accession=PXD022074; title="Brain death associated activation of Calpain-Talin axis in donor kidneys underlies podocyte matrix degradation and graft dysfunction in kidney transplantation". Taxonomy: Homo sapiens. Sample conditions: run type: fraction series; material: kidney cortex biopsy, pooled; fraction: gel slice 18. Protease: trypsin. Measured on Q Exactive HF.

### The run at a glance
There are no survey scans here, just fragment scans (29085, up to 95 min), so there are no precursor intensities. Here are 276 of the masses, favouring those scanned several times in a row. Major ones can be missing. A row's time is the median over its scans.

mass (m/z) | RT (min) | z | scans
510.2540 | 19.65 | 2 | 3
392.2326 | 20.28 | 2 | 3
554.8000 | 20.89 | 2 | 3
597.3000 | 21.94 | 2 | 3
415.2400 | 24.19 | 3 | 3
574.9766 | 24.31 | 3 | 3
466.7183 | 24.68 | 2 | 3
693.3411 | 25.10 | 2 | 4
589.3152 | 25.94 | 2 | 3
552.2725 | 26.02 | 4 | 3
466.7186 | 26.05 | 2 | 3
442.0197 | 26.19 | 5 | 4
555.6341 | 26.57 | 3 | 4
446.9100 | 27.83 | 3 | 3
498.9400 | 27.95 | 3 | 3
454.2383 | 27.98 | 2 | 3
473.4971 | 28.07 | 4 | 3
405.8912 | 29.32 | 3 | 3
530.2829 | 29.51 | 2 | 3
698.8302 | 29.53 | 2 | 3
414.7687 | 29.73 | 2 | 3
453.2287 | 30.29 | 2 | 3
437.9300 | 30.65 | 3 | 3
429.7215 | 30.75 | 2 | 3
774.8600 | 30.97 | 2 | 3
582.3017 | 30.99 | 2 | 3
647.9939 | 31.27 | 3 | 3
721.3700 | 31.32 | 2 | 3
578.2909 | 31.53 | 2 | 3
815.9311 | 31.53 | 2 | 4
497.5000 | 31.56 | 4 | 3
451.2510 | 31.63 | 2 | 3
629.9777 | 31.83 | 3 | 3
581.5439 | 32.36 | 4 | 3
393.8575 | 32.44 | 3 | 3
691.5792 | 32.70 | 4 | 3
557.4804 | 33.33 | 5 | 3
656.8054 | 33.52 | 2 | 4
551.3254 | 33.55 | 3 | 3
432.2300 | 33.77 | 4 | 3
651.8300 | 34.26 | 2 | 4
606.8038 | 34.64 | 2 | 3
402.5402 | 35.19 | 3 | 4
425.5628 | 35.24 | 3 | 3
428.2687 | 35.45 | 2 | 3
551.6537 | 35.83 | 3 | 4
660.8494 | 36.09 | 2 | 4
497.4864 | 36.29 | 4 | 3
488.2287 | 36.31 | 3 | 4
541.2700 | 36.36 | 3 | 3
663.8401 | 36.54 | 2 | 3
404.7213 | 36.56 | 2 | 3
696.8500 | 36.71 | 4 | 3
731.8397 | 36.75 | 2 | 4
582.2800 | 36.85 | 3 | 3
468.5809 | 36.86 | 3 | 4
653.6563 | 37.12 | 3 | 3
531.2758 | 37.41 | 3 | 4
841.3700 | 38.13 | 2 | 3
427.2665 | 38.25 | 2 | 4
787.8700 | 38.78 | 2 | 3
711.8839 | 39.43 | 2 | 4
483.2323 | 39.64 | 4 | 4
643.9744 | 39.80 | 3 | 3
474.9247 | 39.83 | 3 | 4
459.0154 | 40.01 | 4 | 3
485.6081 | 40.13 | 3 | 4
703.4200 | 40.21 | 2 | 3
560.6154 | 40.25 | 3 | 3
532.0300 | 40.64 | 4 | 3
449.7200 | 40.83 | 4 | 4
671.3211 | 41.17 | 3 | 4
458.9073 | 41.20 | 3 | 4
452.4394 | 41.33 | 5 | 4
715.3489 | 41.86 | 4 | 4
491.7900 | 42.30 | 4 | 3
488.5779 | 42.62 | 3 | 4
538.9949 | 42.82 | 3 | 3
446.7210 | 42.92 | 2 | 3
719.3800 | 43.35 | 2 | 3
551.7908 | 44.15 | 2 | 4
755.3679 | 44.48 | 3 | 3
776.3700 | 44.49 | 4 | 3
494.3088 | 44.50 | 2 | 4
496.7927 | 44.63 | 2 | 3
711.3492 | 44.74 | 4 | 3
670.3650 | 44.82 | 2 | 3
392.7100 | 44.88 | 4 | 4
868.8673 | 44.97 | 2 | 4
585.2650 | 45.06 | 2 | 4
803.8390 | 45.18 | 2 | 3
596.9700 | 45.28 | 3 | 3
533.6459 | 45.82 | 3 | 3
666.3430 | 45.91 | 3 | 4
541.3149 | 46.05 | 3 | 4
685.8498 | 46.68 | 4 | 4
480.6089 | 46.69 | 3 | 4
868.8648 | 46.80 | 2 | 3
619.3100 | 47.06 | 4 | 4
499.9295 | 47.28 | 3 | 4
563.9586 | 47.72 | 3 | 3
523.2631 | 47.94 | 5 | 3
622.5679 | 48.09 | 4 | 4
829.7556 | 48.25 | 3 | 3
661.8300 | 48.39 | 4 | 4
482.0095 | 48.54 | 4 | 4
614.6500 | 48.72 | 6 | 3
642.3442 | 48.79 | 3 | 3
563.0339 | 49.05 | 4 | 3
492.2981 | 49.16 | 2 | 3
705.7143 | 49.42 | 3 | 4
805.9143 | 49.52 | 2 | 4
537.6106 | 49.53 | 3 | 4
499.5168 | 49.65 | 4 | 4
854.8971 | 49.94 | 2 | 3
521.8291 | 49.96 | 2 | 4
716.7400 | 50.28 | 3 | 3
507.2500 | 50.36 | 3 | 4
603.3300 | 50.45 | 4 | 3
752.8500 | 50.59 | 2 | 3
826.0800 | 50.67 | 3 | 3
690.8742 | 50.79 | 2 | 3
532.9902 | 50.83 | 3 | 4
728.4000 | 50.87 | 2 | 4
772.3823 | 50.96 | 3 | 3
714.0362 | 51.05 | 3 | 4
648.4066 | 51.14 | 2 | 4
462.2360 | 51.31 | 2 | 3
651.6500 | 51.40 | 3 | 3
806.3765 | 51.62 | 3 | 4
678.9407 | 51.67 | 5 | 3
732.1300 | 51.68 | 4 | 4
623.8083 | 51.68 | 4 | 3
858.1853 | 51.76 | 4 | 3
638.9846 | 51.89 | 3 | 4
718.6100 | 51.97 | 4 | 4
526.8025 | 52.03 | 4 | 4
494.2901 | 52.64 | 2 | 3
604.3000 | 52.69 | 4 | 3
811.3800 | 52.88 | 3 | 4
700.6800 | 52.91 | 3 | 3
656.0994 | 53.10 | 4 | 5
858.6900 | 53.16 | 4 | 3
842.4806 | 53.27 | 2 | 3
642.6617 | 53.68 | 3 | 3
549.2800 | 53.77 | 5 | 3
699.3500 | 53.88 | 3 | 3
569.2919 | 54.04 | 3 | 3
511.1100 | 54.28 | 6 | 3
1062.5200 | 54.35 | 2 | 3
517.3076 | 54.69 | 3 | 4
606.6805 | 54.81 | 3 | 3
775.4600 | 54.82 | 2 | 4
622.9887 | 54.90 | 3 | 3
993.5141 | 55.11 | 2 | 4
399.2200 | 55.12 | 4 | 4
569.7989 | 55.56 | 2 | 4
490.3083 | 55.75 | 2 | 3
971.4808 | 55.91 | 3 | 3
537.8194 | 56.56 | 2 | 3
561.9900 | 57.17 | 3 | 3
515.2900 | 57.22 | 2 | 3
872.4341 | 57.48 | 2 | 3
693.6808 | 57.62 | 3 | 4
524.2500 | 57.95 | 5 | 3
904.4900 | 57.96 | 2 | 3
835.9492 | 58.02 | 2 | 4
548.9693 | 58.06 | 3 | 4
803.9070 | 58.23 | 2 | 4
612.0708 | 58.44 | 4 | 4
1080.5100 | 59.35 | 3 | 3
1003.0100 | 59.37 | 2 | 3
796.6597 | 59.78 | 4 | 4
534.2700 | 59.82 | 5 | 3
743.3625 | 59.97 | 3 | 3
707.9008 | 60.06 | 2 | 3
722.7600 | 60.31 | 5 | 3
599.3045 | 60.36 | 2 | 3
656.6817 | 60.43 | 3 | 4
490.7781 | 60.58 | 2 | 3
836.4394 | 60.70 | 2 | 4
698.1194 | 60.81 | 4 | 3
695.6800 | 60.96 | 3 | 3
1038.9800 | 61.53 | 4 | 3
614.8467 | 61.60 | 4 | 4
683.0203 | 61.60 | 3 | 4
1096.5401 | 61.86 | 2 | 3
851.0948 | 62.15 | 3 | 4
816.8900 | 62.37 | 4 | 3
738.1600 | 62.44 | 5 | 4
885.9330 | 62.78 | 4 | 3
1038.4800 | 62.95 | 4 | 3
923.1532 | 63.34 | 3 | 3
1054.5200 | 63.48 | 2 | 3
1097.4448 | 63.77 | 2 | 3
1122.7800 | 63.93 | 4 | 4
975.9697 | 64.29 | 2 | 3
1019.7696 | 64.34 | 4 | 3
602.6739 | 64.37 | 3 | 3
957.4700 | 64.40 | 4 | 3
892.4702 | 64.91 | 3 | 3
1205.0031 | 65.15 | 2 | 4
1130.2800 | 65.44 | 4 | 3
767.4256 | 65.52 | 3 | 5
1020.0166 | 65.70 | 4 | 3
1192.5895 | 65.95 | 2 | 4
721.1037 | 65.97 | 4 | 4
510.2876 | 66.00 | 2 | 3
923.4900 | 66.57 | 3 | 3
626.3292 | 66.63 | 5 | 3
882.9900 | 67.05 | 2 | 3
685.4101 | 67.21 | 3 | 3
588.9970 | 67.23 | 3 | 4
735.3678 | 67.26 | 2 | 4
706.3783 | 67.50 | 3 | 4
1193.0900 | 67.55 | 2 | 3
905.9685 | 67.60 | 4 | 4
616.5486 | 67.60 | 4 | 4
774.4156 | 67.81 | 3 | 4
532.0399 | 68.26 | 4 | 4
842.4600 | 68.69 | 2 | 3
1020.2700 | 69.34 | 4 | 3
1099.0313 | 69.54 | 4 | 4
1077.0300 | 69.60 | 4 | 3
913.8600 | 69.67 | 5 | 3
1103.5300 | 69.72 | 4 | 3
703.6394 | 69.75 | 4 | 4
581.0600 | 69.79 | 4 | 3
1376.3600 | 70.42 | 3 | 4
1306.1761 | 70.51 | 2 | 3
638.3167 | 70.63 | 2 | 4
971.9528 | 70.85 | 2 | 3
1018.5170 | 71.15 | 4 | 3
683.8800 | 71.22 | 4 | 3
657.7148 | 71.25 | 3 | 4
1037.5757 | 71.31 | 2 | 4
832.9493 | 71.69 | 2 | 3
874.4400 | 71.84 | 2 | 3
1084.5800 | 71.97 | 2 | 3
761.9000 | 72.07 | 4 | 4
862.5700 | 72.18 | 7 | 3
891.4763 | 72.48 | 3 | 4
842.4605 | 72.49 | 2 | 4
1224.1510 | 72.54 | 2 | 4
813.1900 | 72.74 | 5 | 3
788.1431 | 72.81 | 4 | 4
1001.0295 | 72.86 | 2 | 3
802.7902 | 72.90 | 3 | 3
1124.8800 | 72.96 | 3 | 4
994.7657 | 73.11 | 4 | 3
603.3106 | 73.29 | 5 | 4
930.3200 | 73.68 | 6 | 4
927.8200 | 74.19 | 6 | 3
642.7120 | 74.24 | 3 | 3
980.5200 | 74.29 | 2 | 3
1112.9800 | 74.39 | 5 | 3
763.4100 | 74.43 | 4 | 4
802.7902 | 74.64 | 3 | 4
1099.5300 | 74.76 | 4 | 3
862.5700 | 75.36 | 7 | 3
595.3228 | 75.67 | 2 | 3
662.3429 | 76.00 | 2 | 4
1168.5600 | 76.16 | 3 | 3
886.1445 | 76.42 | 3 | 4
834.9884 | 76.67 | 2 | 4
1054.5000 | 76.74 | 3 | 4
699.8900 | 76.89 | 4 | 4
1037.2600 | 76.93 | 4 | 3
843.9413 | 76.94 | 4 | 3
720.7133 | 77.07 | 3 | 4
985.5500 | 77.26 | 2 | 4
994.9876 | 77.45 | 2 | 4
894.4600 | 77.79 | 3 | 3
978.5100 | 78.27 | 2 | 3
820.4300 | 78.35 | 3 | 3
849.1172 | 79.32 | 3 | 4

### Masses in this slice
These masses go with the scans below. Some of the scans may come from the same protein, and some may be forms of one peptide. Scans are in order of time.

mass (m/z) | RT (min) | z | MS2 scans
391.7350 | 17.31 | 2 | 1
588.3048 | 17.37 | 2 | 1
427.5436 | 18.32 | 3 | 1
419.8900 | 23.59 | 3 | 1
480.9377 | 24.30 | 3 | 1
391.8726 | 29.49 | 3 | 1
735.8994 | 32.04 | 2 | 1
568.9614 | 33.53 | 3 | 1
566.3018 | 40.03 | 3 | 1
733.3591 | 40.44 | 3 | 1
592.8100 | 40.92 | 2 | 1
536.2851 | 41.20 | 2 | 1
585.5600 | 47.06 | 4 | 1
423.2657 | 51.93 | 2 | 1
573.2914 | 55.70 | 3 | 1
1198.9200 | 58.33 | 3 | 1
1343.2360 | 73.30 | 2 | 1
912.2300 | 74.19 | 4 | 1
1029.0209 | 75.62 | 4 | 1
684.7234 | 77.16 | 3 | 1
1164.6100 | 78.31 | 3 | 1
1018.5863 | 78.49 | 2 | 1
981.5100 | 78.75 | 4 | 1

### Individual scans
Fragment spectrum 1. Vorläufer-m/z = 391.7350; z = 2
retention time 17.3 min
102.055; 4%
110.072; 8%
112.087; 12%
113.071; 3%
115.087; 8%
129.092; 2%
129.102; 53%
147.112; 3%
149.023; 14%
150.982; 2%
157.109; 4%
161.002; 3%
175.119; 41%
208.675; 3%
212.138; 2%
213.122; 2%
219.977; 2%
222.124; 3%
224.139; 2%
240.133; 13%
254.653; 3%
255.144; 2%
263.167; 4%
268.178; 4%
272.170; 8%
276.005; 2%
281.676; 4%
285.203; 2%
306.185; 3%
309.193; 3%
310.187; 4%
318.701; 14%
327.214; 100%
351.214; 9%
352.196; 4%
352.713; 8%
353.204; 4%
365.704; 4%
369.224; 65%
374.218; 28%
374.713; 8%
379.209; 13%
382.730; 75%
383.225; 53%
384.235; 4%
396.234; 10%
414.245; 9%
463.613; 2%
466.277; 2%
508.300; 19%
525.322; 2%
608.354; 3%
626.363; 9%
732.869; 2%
Candidate peptides:
- GTVRPPR - 65%
- none of these - 35%
Interpreted peaks: 112.09 -> immonium R-NH3; 157.11 -> y1-H2O; 175.12 -> y1; 240.13 -> b3-H2O; 254.65 -> y4-NH3++; 255.14 -> y2-NH3; 263.17 -> y4++; 272.17 -> y2; 351.21 -> y3-H2O; 352.20 -> y3-NH3; 369.22 -> y3; 382.73 -> precursor-H2O++; 383.23 -> precursor-NH3++; 396.23 -> b4-H2O; 414.25 -> b4; 508.30 -> y4-NH3; 525.32 -> y4; 608.35 -> b6

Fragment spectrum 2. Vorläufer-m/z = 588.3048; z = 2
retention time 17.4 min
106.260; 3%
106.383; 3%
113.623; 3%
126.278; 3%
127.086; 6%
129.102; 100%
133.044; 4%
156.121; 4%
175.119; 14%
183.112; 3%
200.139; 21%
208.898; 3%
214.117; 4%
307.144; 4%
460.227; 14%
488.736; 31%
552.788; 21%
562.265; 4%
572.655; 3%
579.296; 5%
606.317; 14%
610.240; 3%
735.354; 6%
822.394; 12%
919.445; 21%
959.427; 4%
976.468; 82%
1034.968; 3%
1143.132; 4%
Candidate peptides:
- AKGPSESSKER - 99%
Interpreted peaks: 175.12 -> y1; 183.11 -> b2-NH3; 200.14 -> b2; 460.23 -> y8++; 488.74 -> y9++; 552.79 -> y10++; 579.30 -> precursor-H2O++; 606.32 -> y5; 822.39 -> y7; 919.45 -> y8; 976.47 -> y9

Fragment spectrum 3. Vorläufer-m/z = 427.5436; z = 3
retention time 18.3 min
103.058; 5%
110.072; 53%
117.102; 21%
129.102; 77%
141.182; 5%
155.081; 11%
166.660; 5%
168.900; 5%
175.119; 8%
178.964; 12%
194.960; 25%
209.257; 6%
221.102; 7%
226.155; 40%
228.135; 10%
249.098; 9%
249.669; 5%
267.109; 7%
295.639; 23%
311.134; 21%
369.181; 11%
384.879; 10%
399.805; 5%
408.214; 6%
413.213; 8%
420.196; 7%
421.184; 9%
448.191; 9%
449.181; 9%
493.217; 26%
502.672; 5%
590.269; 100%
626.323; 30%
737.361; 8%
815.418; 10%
Candidate peptides:
- QAEHPKPSAC(cam)R - 90%
Interpreted peaks: 110.07 -> immonium H; 175.12 -> y1; 226.16 -> int PK; 249.10 -> int EH-H2O; 267.11 -> int EH; 295.64 -> y5++; 311.13 -> b3-H2O; 408.21 -> y7++; 448.19 -> b4-H2O; 449.18 -> b4-NH3; 493.22 -> y4; 590.27 -> y5; 815.42 -> y7

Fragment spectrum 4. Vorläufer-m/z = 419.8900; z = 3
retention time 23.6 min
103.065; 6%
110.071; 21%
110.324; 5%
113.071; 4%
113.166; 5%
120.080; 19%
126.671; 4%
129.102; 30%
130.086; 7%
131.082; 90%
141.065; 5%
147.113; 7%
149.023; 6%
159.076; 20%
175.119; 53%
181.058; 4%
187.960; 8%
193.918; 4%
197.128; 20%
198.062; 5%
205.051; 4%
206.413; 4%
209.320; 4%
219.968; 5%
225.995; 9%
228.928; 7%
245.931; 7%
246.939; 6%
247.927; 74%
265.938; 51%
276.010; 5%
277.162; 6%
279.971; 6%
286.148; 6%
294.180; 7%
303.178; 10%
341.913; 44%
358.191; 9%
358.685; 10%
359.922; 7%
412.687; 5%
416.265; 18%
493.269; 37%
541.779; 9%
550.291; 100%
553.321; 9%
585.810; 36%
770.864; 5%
Candidate peptides:
- SANFREHIQR - 90%
Interpreted peaks: 110.07 -> immonium H; 120.08 -> immonium F; 131.08 -> a2; 141.07 -> b2-H2O; 159.08 -> b2; 175.12 -> y1; 277.16 -> y4++; 286.15 -> y2-NH3; 303.18 -> y2; 416.27 -> y3; 493.27 -> y7++; 541.78 -> y8-NH3++; 550.29 -> y8++; 553.32 -> y4; 585.81 -> y9++

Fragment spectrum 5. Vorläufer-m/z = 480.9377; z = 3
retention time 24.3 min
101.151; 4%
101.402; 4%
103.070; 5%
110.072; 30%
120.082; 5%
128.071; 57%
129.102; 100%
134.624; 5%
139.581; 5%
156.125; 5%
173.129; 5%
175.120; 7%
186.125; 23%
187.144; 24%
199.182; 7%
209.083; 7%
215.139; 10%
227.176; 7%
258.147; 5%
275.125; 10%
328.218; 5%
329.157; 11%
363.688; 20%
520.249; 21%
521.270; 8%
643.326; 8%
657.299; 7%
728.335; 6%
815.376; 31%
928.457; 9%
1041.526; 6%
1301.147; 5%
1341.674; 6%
Candidate peptides:
- GKTILISAHGNSSR - 99%
Interpreted peaks: 110.07 -> immonium H; 175.12 -> y1; 186.13 -> b2; 329.16 -> y6++; 520.25 -> y5; 521.27 -> y10++; 657.30 -> y6; 728.34 -> y7; 815.38 -> y8; 928.46 -> y9; 1041.53 -> y10

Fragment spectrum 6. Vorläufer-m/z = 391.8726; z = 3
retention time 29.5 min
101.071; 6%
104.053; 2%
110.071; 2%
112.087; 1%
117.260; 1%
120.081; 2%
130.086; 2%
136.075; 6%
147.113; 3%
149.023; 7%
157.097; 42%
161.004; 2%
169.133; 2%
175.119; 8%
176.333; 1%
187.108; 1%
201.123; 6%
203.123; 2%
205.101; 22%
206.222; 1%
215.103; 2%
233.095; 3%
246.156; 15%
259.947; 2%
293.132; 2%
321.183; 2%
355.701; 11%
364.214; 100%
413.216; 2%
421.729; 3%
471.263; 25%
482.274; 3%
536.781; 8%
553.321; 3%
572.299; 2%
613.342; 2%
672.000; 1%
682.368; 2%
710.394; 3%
Candidate peptides:
- TMVDPVREAR - 99%
Interpreted peaks: 104.05 -> immonium M; 112.09 -> immonium R-NH3; 175.12 -> y1; 187.11 -> int VD-CO; 205.10 -> a2; 215.10 -> int VD; 233.10 -> b2; 246.16 -> y2; 355.70 -> y6-NH3++; 364.21 -> y6++; 413.22 -> y7-NH3++; 421.73 -> y7++; 471.26 -> y8++; 482.27 -> int PVRE; 536.78 -> y9++; 613.34 -> y5-NH3; 710.39 -> y6-NH3

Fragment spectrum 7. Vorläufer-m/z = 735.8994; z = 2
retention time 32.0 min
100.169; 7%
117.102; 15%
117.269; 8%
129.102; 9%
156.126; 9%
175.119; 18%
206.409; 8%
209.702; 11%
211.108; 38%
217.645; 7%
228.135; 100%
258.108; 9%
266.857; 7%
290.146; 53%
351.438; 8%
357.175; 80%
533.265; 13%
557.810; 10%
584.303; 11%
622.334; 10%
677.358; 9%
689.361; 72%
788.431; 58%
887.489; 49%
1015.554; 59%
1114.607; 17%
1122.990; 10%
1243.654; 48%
Candidate peptides:
- VQEVQVVGVKDDR - 99%
Interpreted peaks: 175.12 -> y1; 211.11 -> b2-NH3; 228.14 -> b2; 258.11 -> int QE; 290.15 -> y2; 357.18 -> b3; 533.27 -> y4; 557.81 -> y10++; 584.30 -> b5; 622.33 -> y11++; 677.36 -> y12-H2O++; 689.36 -> y6; 788.43 -> y7; 887.49 -> y8; 1015.55 -> y9; 1114.61 -> y10; 1243.65 -> y11

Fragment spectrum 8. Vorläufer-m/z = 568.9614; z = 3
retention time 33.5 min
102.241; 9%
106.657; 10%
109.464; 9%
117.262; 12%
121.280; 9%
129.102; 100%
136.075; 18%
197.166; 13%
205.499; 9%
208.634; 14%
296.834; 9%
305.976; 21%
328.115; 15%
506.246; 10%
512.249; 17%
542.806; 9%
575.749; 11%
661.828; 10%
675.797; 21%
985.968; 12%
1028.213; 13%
Candidate peptides:
- KLLPDDPYEKAC(cam)QK - 60%
- none of these - 40%
Interpreted peaks: 129.10 -> y1-H2O; 136.08 -> immonium Y; 506.25 -> y4; 512.25 -> y8++; 675.80 -> y11++

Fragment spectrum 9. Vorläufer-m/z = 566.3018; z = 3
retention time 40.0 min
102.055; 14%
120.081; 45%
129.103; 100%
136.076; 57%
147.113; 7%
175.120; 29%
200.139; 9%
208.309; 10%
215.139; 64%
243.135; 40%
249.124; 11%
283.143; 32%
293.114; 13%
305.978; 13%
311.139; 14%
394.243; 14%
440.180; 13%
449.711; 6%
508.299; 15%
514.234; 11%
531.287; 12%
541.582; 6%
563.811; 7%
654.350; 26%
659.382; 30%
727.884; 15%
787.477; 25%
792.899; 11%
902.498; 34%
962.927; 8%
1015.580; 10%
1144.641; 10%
Candidate peptides:
- IEFYELDKKENIR - 99%
Interpreted peaks: 102.06 -> immonium E; 120.08 -> immonium F; 136.08 -> immonium Y; 175.12 -> y1; 215.14 -> a2; 243.14 -> b2; 283.14 -> int FY-CO; 293.11 -> int YE; 311.14 -> int FY; 394.24 -> y6++; 440.18 -> int EFY; 508.30 -> y8++; 531.29 -> y4; 563.81 -> y9-H2O++; 654.35 -> y10++; 659.38 -> y5; 727.88 -> y11++; 787.48 -> y6; 902.50 -> y7; 1015.58 -> y8; 1144.64 -> y9

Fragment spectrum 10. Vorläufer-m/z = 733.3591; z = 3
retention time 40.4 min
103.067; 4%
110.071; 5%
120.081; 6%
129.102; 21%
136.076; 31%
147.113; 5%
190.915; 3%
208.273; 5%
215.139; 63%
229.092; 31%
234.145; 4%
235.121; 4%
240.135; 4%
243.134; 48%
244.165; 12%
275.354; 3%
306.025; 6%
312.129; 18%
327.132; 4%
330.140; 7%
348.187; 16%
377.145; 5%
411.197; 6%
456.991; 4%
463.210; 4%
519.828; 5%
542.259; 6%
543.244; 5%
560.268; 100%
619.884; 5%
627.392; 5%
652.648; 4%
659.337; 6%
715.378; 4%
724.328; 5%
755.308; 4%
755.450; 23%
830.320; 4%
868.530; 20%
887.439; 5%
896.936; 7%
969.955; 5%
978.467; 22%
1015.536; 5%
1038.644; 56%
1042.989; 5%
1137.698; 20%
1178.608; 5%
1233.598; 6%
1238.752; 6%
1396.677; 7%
Candidate peptides:
- LEYGDNAEKYKDLVPDNSK - 99%
Interpreted peaks: 129.10 -> y1-H2O; 136.08 -> immonium Y; 147.11 -> y1; 215.14 -> a2; 234.15 -> y2; 243.13 -> b2; 327.13 -> int PDN; 348.19 -> y3; 463.21 -> b4; 542.26 -> y5-H2O; 543.24 -> y5-NH3; 560.27 -> y5; 652.65 -> y17+++; 659.34 -> y6; 887.44 -> y8; 896.94 -> y16++; 969.96 -> y17-NH3++; 978.47 -> y17++; 1015.54 -> y9; 1042.99 -> y18++; 1178.61 -> y10
Likely interfering peptide: NNTVGLIQLNRPK/2 at m/z 733.93, with 229.09 -> b2; 244.17 -> y2; 330.14 -> b3; 627.39 -> y5; 755.45 -> y6; 868.53 -> y7; 1038.64 -> y9; 1238.75 -> y11

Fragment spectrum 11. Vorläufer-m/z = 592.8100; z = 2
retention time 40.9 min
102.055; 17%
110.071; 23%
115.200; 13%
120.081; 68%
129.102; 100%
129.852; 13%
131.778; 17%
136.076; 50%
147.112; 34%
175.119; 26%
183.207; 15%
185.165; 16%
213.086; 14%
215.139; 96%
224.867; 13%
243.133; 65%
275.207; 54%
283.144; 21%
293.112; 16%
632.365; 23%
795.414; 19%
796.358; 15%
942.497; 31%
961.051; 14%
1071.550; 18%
Against scan 9, this peptide measures about 512.28 Da lighter. Recurring here: scan 9's b2. Shifted by that mass: scan 9's y6 to 275.21 (y2 here), y9 to 632.37 (y5 here).
Candidate peptides:
- IEFYELDKK - 90%
Interpreted peaks: 102.06 -> immonium E; 120.08 -> immonium F; 129.10 -> y1-H2O; 136.08 -> immonium Y; 147.11 -> y1; 215.14 -> a2; 243.13 -> b2; 275.21 -> y2; 293.11 -> int YE; 632.37 -> y5; 795.41 -> y6; 942.50 -> y7; 1071.55 -> y8

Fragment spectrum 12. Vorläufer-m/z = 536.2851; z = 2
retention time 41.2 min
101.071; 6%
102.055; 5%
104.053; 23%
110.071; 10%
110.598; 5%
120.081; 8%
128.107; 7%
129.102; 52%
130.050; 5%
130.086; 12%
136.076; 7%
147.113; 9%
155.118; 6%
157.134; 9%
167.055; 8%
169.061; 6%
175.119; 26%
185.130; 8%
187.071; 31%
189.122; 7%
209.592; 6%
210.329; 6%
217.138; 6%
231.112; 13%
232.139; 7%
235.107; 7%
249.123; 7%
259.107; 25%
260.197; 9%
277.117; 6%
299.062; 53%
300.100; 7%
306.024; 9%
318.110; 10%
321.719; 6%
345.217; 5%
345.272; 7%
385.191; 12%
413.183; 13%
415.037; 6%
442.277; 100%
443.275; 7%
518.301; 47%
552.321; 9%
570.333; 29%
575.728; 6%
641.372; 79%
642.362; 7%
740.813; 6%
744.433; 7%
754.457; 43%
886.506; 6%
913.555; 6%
Candidate peptides:
- EGMLAQPLGR - 99%
Interpreted peaks: 101.07 -> immonium Q; 102.06 -> a1; 104.05 -> immonium M; 157.13 -> int LA-CO; 169.06 -> b2-H2O; 175.12 -> y1; 185.13 -> int LA; 187.07 -> b2; 232.14 -> y2; 300.10 -> b3-H2O; 318.11 -> b3; 413.18 -> b4-H2O; 442.28 -> y4; 570.33 -> y5; 641.37 -> y6; 754.46 -> y7

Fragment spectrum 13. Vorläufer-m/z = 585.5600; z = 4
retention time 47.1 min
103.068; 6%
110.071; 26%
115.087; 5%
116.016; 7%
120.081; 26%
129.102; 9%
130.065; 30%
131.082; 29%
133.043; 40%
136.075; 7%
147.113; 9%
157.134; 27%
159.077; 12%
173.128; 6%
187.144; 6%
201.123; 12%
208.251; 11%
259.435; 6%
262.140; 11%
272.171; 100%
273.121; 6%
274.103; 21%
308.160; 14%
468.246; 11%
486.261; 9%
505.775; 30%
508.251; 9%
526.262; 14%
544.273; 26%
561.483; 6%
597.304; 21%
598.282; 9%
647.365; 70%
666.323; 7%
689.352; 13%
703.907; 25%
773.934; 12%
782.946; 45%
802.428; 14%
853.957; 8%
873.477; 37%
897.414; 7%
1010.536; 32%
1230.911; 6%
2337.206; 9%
Candidate peptides:
- QTISNAC(cam)GTIGLIHAIANNKDK - 90%
Interpreted peaks: 110.07 -> immonium H; 129.10 -> y1-H2O; 131.08 -> int GT-CO; 133.04 -> immonium C(cam); 147.11 -> y1; 159.08 -> int GT; 173.13 -> int IS-CO; 201.12 -> int IS; 262.14 -> y2; 273.12 -> int SNA; 486.26 -> y4-H2O; 505.78 -> y9++; 526.26 -> b5-H2O; 544.27 -> b5; 597.30 -> b6-H2O; 598.28 -> b6-NH3; 647.37 -> y12++; 689.35 -> y6; 703.91 -> y13++; 773.93 -> y15-H2O++; 782.95 -> y15++; 802.43 -> y7; 853.96 -> y16-H2O++; 873.48 -> y8; 1010.54 -> y9

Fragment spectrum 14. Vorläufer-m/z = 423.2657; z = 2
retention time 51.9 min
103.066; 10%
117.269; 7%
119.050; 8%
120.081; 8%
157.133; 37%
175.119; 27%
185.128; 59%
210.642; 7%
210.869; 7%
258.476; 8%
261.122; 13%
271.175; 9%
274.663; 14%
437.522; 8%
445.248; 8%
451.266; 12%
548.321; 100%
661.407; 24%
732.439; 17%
Candidate peptides:
- LALPYLR - 99%
Interpreted peaks: 157.13 -> a2; 175.12 -> y1; 185.13 -> b2; 261.12 -> int PY; 271.18 -> y2-NH3; 274.66 -> y4++; 445.25 -> int ALPY; 451.27 -> y3; 548.32 -> y4; 661.41 -> y5; 732.44 -> y6

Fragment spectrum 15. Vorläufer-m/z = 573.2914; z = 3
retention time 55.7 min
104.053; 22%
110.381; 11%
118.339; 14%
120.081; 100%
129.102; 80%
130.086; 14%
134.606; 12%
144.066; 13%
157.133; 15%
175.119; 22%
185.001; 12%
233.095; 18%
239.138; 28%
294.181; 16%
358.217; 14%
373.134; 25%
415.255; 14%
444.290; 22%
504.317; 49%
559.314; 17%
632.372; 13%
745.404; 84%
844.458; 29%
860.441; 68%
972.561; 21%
Candidate peptides:
- MEDEQLKVWDVIGR - 90%
Interpreted peaks: 104.05 -> immonium M; 175.12 -> y1; 233.10 -> a2; 373.13 -> int DEQ; 444.29 -> y4; 559.31 -> y5; 745.40 -> y6; 844.46 -> y7; 972.56 -> y8

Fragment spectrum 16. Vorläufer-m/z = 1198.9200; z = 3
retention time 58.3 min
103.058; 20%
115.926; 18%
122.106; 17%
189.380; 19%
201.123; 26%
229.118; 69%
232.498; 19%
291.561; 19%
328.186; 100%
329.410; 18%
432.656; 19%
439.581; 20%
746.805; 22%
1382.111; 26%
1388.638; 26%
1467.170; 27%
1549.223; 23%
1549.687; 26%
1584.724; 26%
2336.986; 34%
Candidate peptides:
- DLVVAYGTTEN(deam)SPVTFAHFPEDTVEQKAESVGR - 30%
- DLVVAYGTTENSPVTFAHFPEDTVEQ(deam)KAESVGR - 10%
- none of these - 60%
The site of the modification is ambiguous.
Interpreted peaks under the best match: 201.12 -> a2; 229.12 -> b2; 328.19 -> b3; 1549.22 -> y28++; 1584.72 -> y29++

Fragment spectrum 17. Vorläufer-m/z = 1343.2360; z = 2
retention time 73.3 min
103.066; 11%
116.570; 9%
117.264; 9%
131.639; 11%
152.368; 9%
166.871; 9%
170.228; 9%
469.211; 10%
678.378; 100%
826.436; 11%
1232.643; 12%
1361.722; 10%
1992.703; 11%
Candidate peptides:
- SQGNVINISSLVGAIGQAQAVPYVATK - 60%
- none of these - 40%
Interpreted peaks: 469.21 -> b5-NH3; 678.38 -> y6; 826.44 -> b8; 1232.64 -> y12

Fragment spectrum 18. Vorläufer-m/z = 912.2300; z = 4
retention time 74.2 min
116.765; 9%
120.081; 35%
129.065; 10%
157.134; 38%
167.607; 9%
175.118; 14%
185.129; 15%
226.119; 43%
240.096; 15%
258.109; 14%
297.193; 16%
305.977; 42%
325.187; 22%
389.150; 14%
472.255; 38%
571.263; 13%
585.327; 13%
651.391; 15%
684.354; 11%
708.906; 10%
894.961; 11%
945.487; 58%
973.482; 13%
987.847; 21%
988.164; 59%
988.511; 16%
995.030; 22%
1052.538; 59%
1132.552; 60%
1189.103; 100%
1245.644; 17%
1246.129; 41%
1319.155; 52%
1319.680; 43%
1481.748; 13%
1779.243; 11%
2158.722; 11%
Candidate peptides:
- ALEQELPGAVFILC(cam)DVTQEDDVKTLVSETIRR at M+1 - 90%
Interpreted peaks: 120.08 -> immonium F; 129.07 -> int GA; 157.13 -> a2; 175.12 -> y1; 185.13 -> b2; 226.12 -> int PGA; 325.19 -> int PGAV; 472.26 -> int PGAVF; 571.26 -> b5; 651.39 -> y11++; 684.35 -> b6; 708.91 -> y12++; 894.96 -> y15++; 945.49 -> y16++; 987.85 -> y26+++; 995.03 -> y17++; 1052.54 -> y18++; 1132.55 -> y19++; 1189.10 -> y20++; 1245.64 -> y21++; 1319.16 -> y22++

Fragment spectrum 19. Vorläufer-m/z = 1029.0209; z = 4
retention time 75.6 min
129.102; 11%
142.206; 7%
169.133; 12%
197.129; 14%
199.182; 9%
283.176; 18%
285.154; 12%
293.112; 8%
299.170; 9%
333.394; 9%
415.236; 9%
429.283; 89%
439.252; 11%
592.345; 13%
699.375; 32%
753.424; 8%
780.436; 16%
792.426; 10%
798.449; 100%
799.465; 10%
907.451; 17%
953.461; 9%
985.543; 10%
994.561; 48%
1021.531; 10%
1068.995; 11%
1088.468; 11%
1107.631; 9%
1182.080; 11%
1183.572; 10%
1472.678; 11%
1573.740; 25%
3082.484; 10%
Candidate peptides:
- (ac)-KNPFGLVPVLENSQGQLIYESAITC(cam)EYLDEAYPGKK - 35%
- none of these - 65%
Interpreted peaks: 129.10 -> y1-H2O; 169.13 -> int VP-CO; 197.13 -> int VP; 283.18 -> int PGK; 285.15 -> b2; 293.11 -> int YE; 299.17 -> int GQL; 415.24 -> int PFGL; 429.28 -> y4; 439.25 -> b8-H2O++; 592.35 -> y5; 699.38 -> b6; 780.44 -> b7-H2O; 792.43 -> y7; 798.45 -> b7; 907.45 -> y8; 994.56 -> b9; 1069.00 -> y18++; 1182.08 -> y20++; 1472.68 -> y12; 1573.74 -> y13

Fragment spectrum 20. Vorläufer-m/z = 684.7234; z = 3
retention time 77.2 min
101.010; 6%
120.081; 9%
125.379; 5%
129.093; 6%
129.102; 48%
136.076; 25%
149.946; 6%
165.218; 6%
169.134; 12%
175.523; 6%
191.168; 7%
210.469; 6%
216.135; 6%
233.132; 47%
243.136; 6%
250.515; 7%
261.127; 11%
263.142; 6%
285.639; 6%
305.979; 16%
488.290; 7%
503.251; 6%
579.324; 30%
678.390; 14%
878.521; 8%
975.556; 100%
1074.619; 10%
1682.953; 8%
Candidate peptides:
- M(ox)ILELFSKVPSLVGSFIR - 90%
Interpreted peaks: 120.08 -> immonium F; 216.14 -> int SK; 233.13 -> a2; 261.13 -> b2; 488.29 -> y9++; 503.25 -> b4; 579.32 -> y5; 678.39 -> y6; 878.52 -> y8; 975.56 -> y9; 1074.62 -> y10

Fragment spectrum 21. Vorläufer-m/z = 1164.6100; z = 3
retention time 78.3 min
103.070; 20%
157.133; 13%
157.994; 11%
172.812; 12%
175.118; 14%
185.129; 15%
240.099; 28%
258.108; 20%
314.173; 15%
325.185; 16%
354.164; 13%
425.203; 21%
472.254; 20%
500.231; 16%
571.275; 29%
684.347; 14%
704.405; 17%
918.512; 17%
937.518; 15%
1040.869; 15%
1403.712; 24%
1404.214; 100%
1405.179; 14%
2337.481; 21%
Candidate peptides:
- ALEQELPGAVFILC(cam)DVTQEDDVKTLVSETIR at M+3 - 40%
- ALEQELPGAVFILC(cam)DVTQ(deam)EDDVKTLVSETIR at M+2 - 15%
- none of these - 45%
Deamidation and a 13C precursor both add about 1 Da.
Interpreted peaks under the best match: 157.13 -> a2; 175.12 -> y1; 185.13 -> b2; 314.17 -> b3; 325.19 -> int PGAV; 425.20 -> b4-NH3; 472.25 -> int PGAVF; 571.28 -> b5; 684.35 -> b6; 704.41 -> y6; 918.51 -> y8

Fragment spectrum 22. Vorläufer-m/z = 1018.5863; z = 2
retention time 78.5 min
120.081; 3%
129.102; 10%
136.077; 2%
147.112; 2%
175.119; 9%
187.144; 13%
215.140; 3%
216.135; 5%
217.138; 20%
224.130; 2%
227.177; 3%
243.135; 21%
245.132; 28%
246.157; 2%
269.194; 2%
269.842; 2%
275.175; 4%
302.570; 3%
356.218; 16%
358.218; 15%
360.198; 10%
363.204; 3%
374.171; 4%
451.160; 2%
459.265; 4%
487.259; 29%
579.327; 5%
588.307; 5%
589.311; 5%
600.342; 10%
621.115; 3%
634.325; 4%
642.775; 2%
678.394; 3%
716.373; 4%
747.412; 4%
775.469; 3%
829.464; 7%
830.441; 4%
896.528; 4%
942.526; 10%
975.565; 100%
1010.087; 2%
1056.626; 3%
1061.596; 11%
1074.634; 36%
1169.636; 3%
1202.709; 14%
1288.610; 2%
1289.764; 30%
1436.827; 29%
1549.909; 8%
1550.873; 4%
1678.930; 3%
Compared with scan 20, the neutral mass is about 15.99 Da lighter. The peaks in common include that scan's y5, y6, y9 and y10. Moved by the same mass: that scan's b2 to 245.13, b4 to 487.26.
Candidate peptides:
- MILELFSKVPSLVGSFIR - 99%
Interpreted peaks: 120.08 -> immonium F; 175.12 -> y1; 215.14 -> int LE-CO; 216.14 -> int SK; 217.14 -> a2; 227.18 -> int IL; 243.14 -> int LE; 245.13 -> b2; 356.22 -> int ILE; 358.22 -> b3; 363.20 -> int FSK; 459.27 -> a4; 487.26 -> b4; 579.33 -> y5; 600.34 -> b5; 678.39 -> y6; 747.41 -> b6; 775.47 -> y14++; 896.53 -> y16++; 975.57 -> y9; 1056.63 -> y10-H2O; 1061.60 -> b9; 1074.63 -> y10; 1289.76 -> y12; 1436.83 -> y13; 1549.91 -> y14

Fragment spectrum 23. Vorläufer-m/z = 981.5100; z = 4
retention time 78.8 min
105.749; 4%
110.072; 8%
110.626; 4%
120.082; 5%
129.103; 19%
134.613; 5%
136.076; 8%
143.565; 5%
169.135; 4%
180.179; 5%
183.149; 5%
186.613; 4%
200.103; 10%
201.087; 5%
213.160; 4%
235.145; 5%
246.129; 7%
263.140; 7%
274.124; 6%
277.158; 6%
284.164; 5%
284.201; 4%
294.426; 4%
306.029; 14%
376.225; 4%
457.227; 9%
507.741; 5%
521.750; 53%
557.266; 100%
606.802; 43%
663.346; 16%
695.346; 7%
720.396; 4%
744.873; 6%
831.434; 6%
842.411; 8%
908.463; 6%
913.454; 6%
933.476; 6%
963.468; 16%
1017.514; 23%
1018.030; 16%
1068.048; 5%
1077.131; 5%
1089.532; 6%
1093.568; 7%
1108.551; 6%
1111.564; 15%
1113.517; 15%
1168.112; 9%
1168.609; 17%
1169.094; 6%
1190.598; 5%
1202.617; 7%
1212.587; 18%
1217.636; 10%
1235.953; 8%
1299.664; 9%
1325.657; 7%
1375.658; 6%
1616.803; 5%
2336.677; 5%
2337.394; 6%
Candidate peptides:
- C(cam)LKPEDVAEAVIYVLSTPAHIQIGDIQMRPTEQVT at M+1 - 90%
Interpreted peaks: 110.07 -> immonium H; 136.08 -> immonium Y; 201.09 -> int AE; 213.16 -> int VI; 235.15 -> int YV-CO; 246.13 -> a2; 263.14 -> int YV; 274.12 -> b2; 376.23 -> int VIY; 457.23 -> b8++; 521.75 -> b9++; 557.27 -> b10++; 606.80 -> b11++; 663.35 -> b12++; 744.87 -> b13++; 842.41 -> b7; 913.45 -> b8; 933.48 -> y16++; 1017.51 -> y18++; 1068.05 -> y19++; 1089.53 -> y9; 1111.56 -> y20++; 1113.52 -> b10; 1168.11 -> y21++; 1168.61 -> y21++ 13C; 1202.62 -> y10; 1212.59 -> b11; 1217.64 -> y22++; 1325.66 -> b12

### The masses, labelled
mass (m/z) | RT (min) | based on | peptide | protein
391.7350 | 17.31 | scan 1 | GTVRPPR (uncertain) | -
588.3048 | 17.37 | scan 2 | AKGPSESSKER | DTD1
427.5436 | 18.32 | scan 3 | QAEHPKPSAC(cam)R | CDKN1B
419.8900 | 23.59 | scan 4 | SANFREHIQR | RNF114
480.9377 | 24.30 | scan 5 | GKTILISAHGNSSR | BPGM
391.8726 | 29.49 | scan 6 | TMVDPVREAR | SURF1
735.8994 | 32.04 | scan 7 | VQEVQVVGVKDDR | ACSF2
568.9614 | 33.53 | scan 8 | KLLPDDPYEKAC(cam)QK (uncertain) | GSTO1, if the peptide is right
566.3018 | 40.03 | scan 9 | IEFYELDKKENIR | PMM2
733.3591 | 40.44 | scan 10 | LEYGDNAEKYKDLVPDNSK | RTRAF
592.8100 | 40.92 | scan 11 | IEFYELDKK | PMM2
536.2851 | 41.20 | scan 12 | EGMLAQPLGR | HSD17B14
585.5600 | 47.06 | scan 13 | QTISNAC(cam)GTIGLIHAIANNKDK | UCHL3
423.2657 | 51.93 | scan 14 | LALPYLR | HSD17B14
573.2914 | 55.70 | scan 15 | MEDEQLKVWDVIGR | CCS
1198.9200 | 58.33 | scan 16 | DLVVAYGTTEN(deam)SPVTFAHFPEDTVEQKAESVGR (only a guess) | ACSF2, if the peptide is right
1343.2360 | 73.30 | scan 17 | SQGNVINISSLVGAIGQAQAVPYVATK (uncertain) | HSD17B14, if the peptide is right
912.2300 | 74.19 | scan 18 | ALEQELPGAVFILC(cam)DVTQEDDVKTLVSETIRR at M+1 | HSD17B14
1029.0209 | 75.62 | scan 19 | (ac)-KNPFGLVPVLENSQGQLIYESAITC(cam)EYLDEAYPGKK (only a guess) | GSTO1, if the peptide is right
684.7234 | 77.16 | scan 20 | M(ox)ILELFSKVPSLVGSFIR | GSTO1
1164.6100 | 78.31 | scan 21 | ALEQELPGAVFILC(cam)DVTQEDDVKTLVSETIR at M+3 (only a guess) | HSD17B14, if the peptide is right
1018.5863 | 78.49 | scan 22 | MILELFSKVPSLVGSFIR | GSTO1
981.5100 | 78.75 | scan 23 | C(cam)LKPEDVAEAVIYVLSTPAHIQIGDIQMRPTEQVT at M+1 | DHRS11

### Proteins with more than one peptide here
- Scans 9 and 11: 2 peptides of Phosphomannomutase 2 (PMM2, O15305). These scans cover residues 142-154 of its 246 residues.
- Scans 12, 14 and 18: 3 peptides of L-fucose dehydrogenase (HSD17B14, Q9BPX1). These scans cover residues 48-79, 124-130 and 208-217 of its 270 residues. Scans 17 and 21 may belong here too.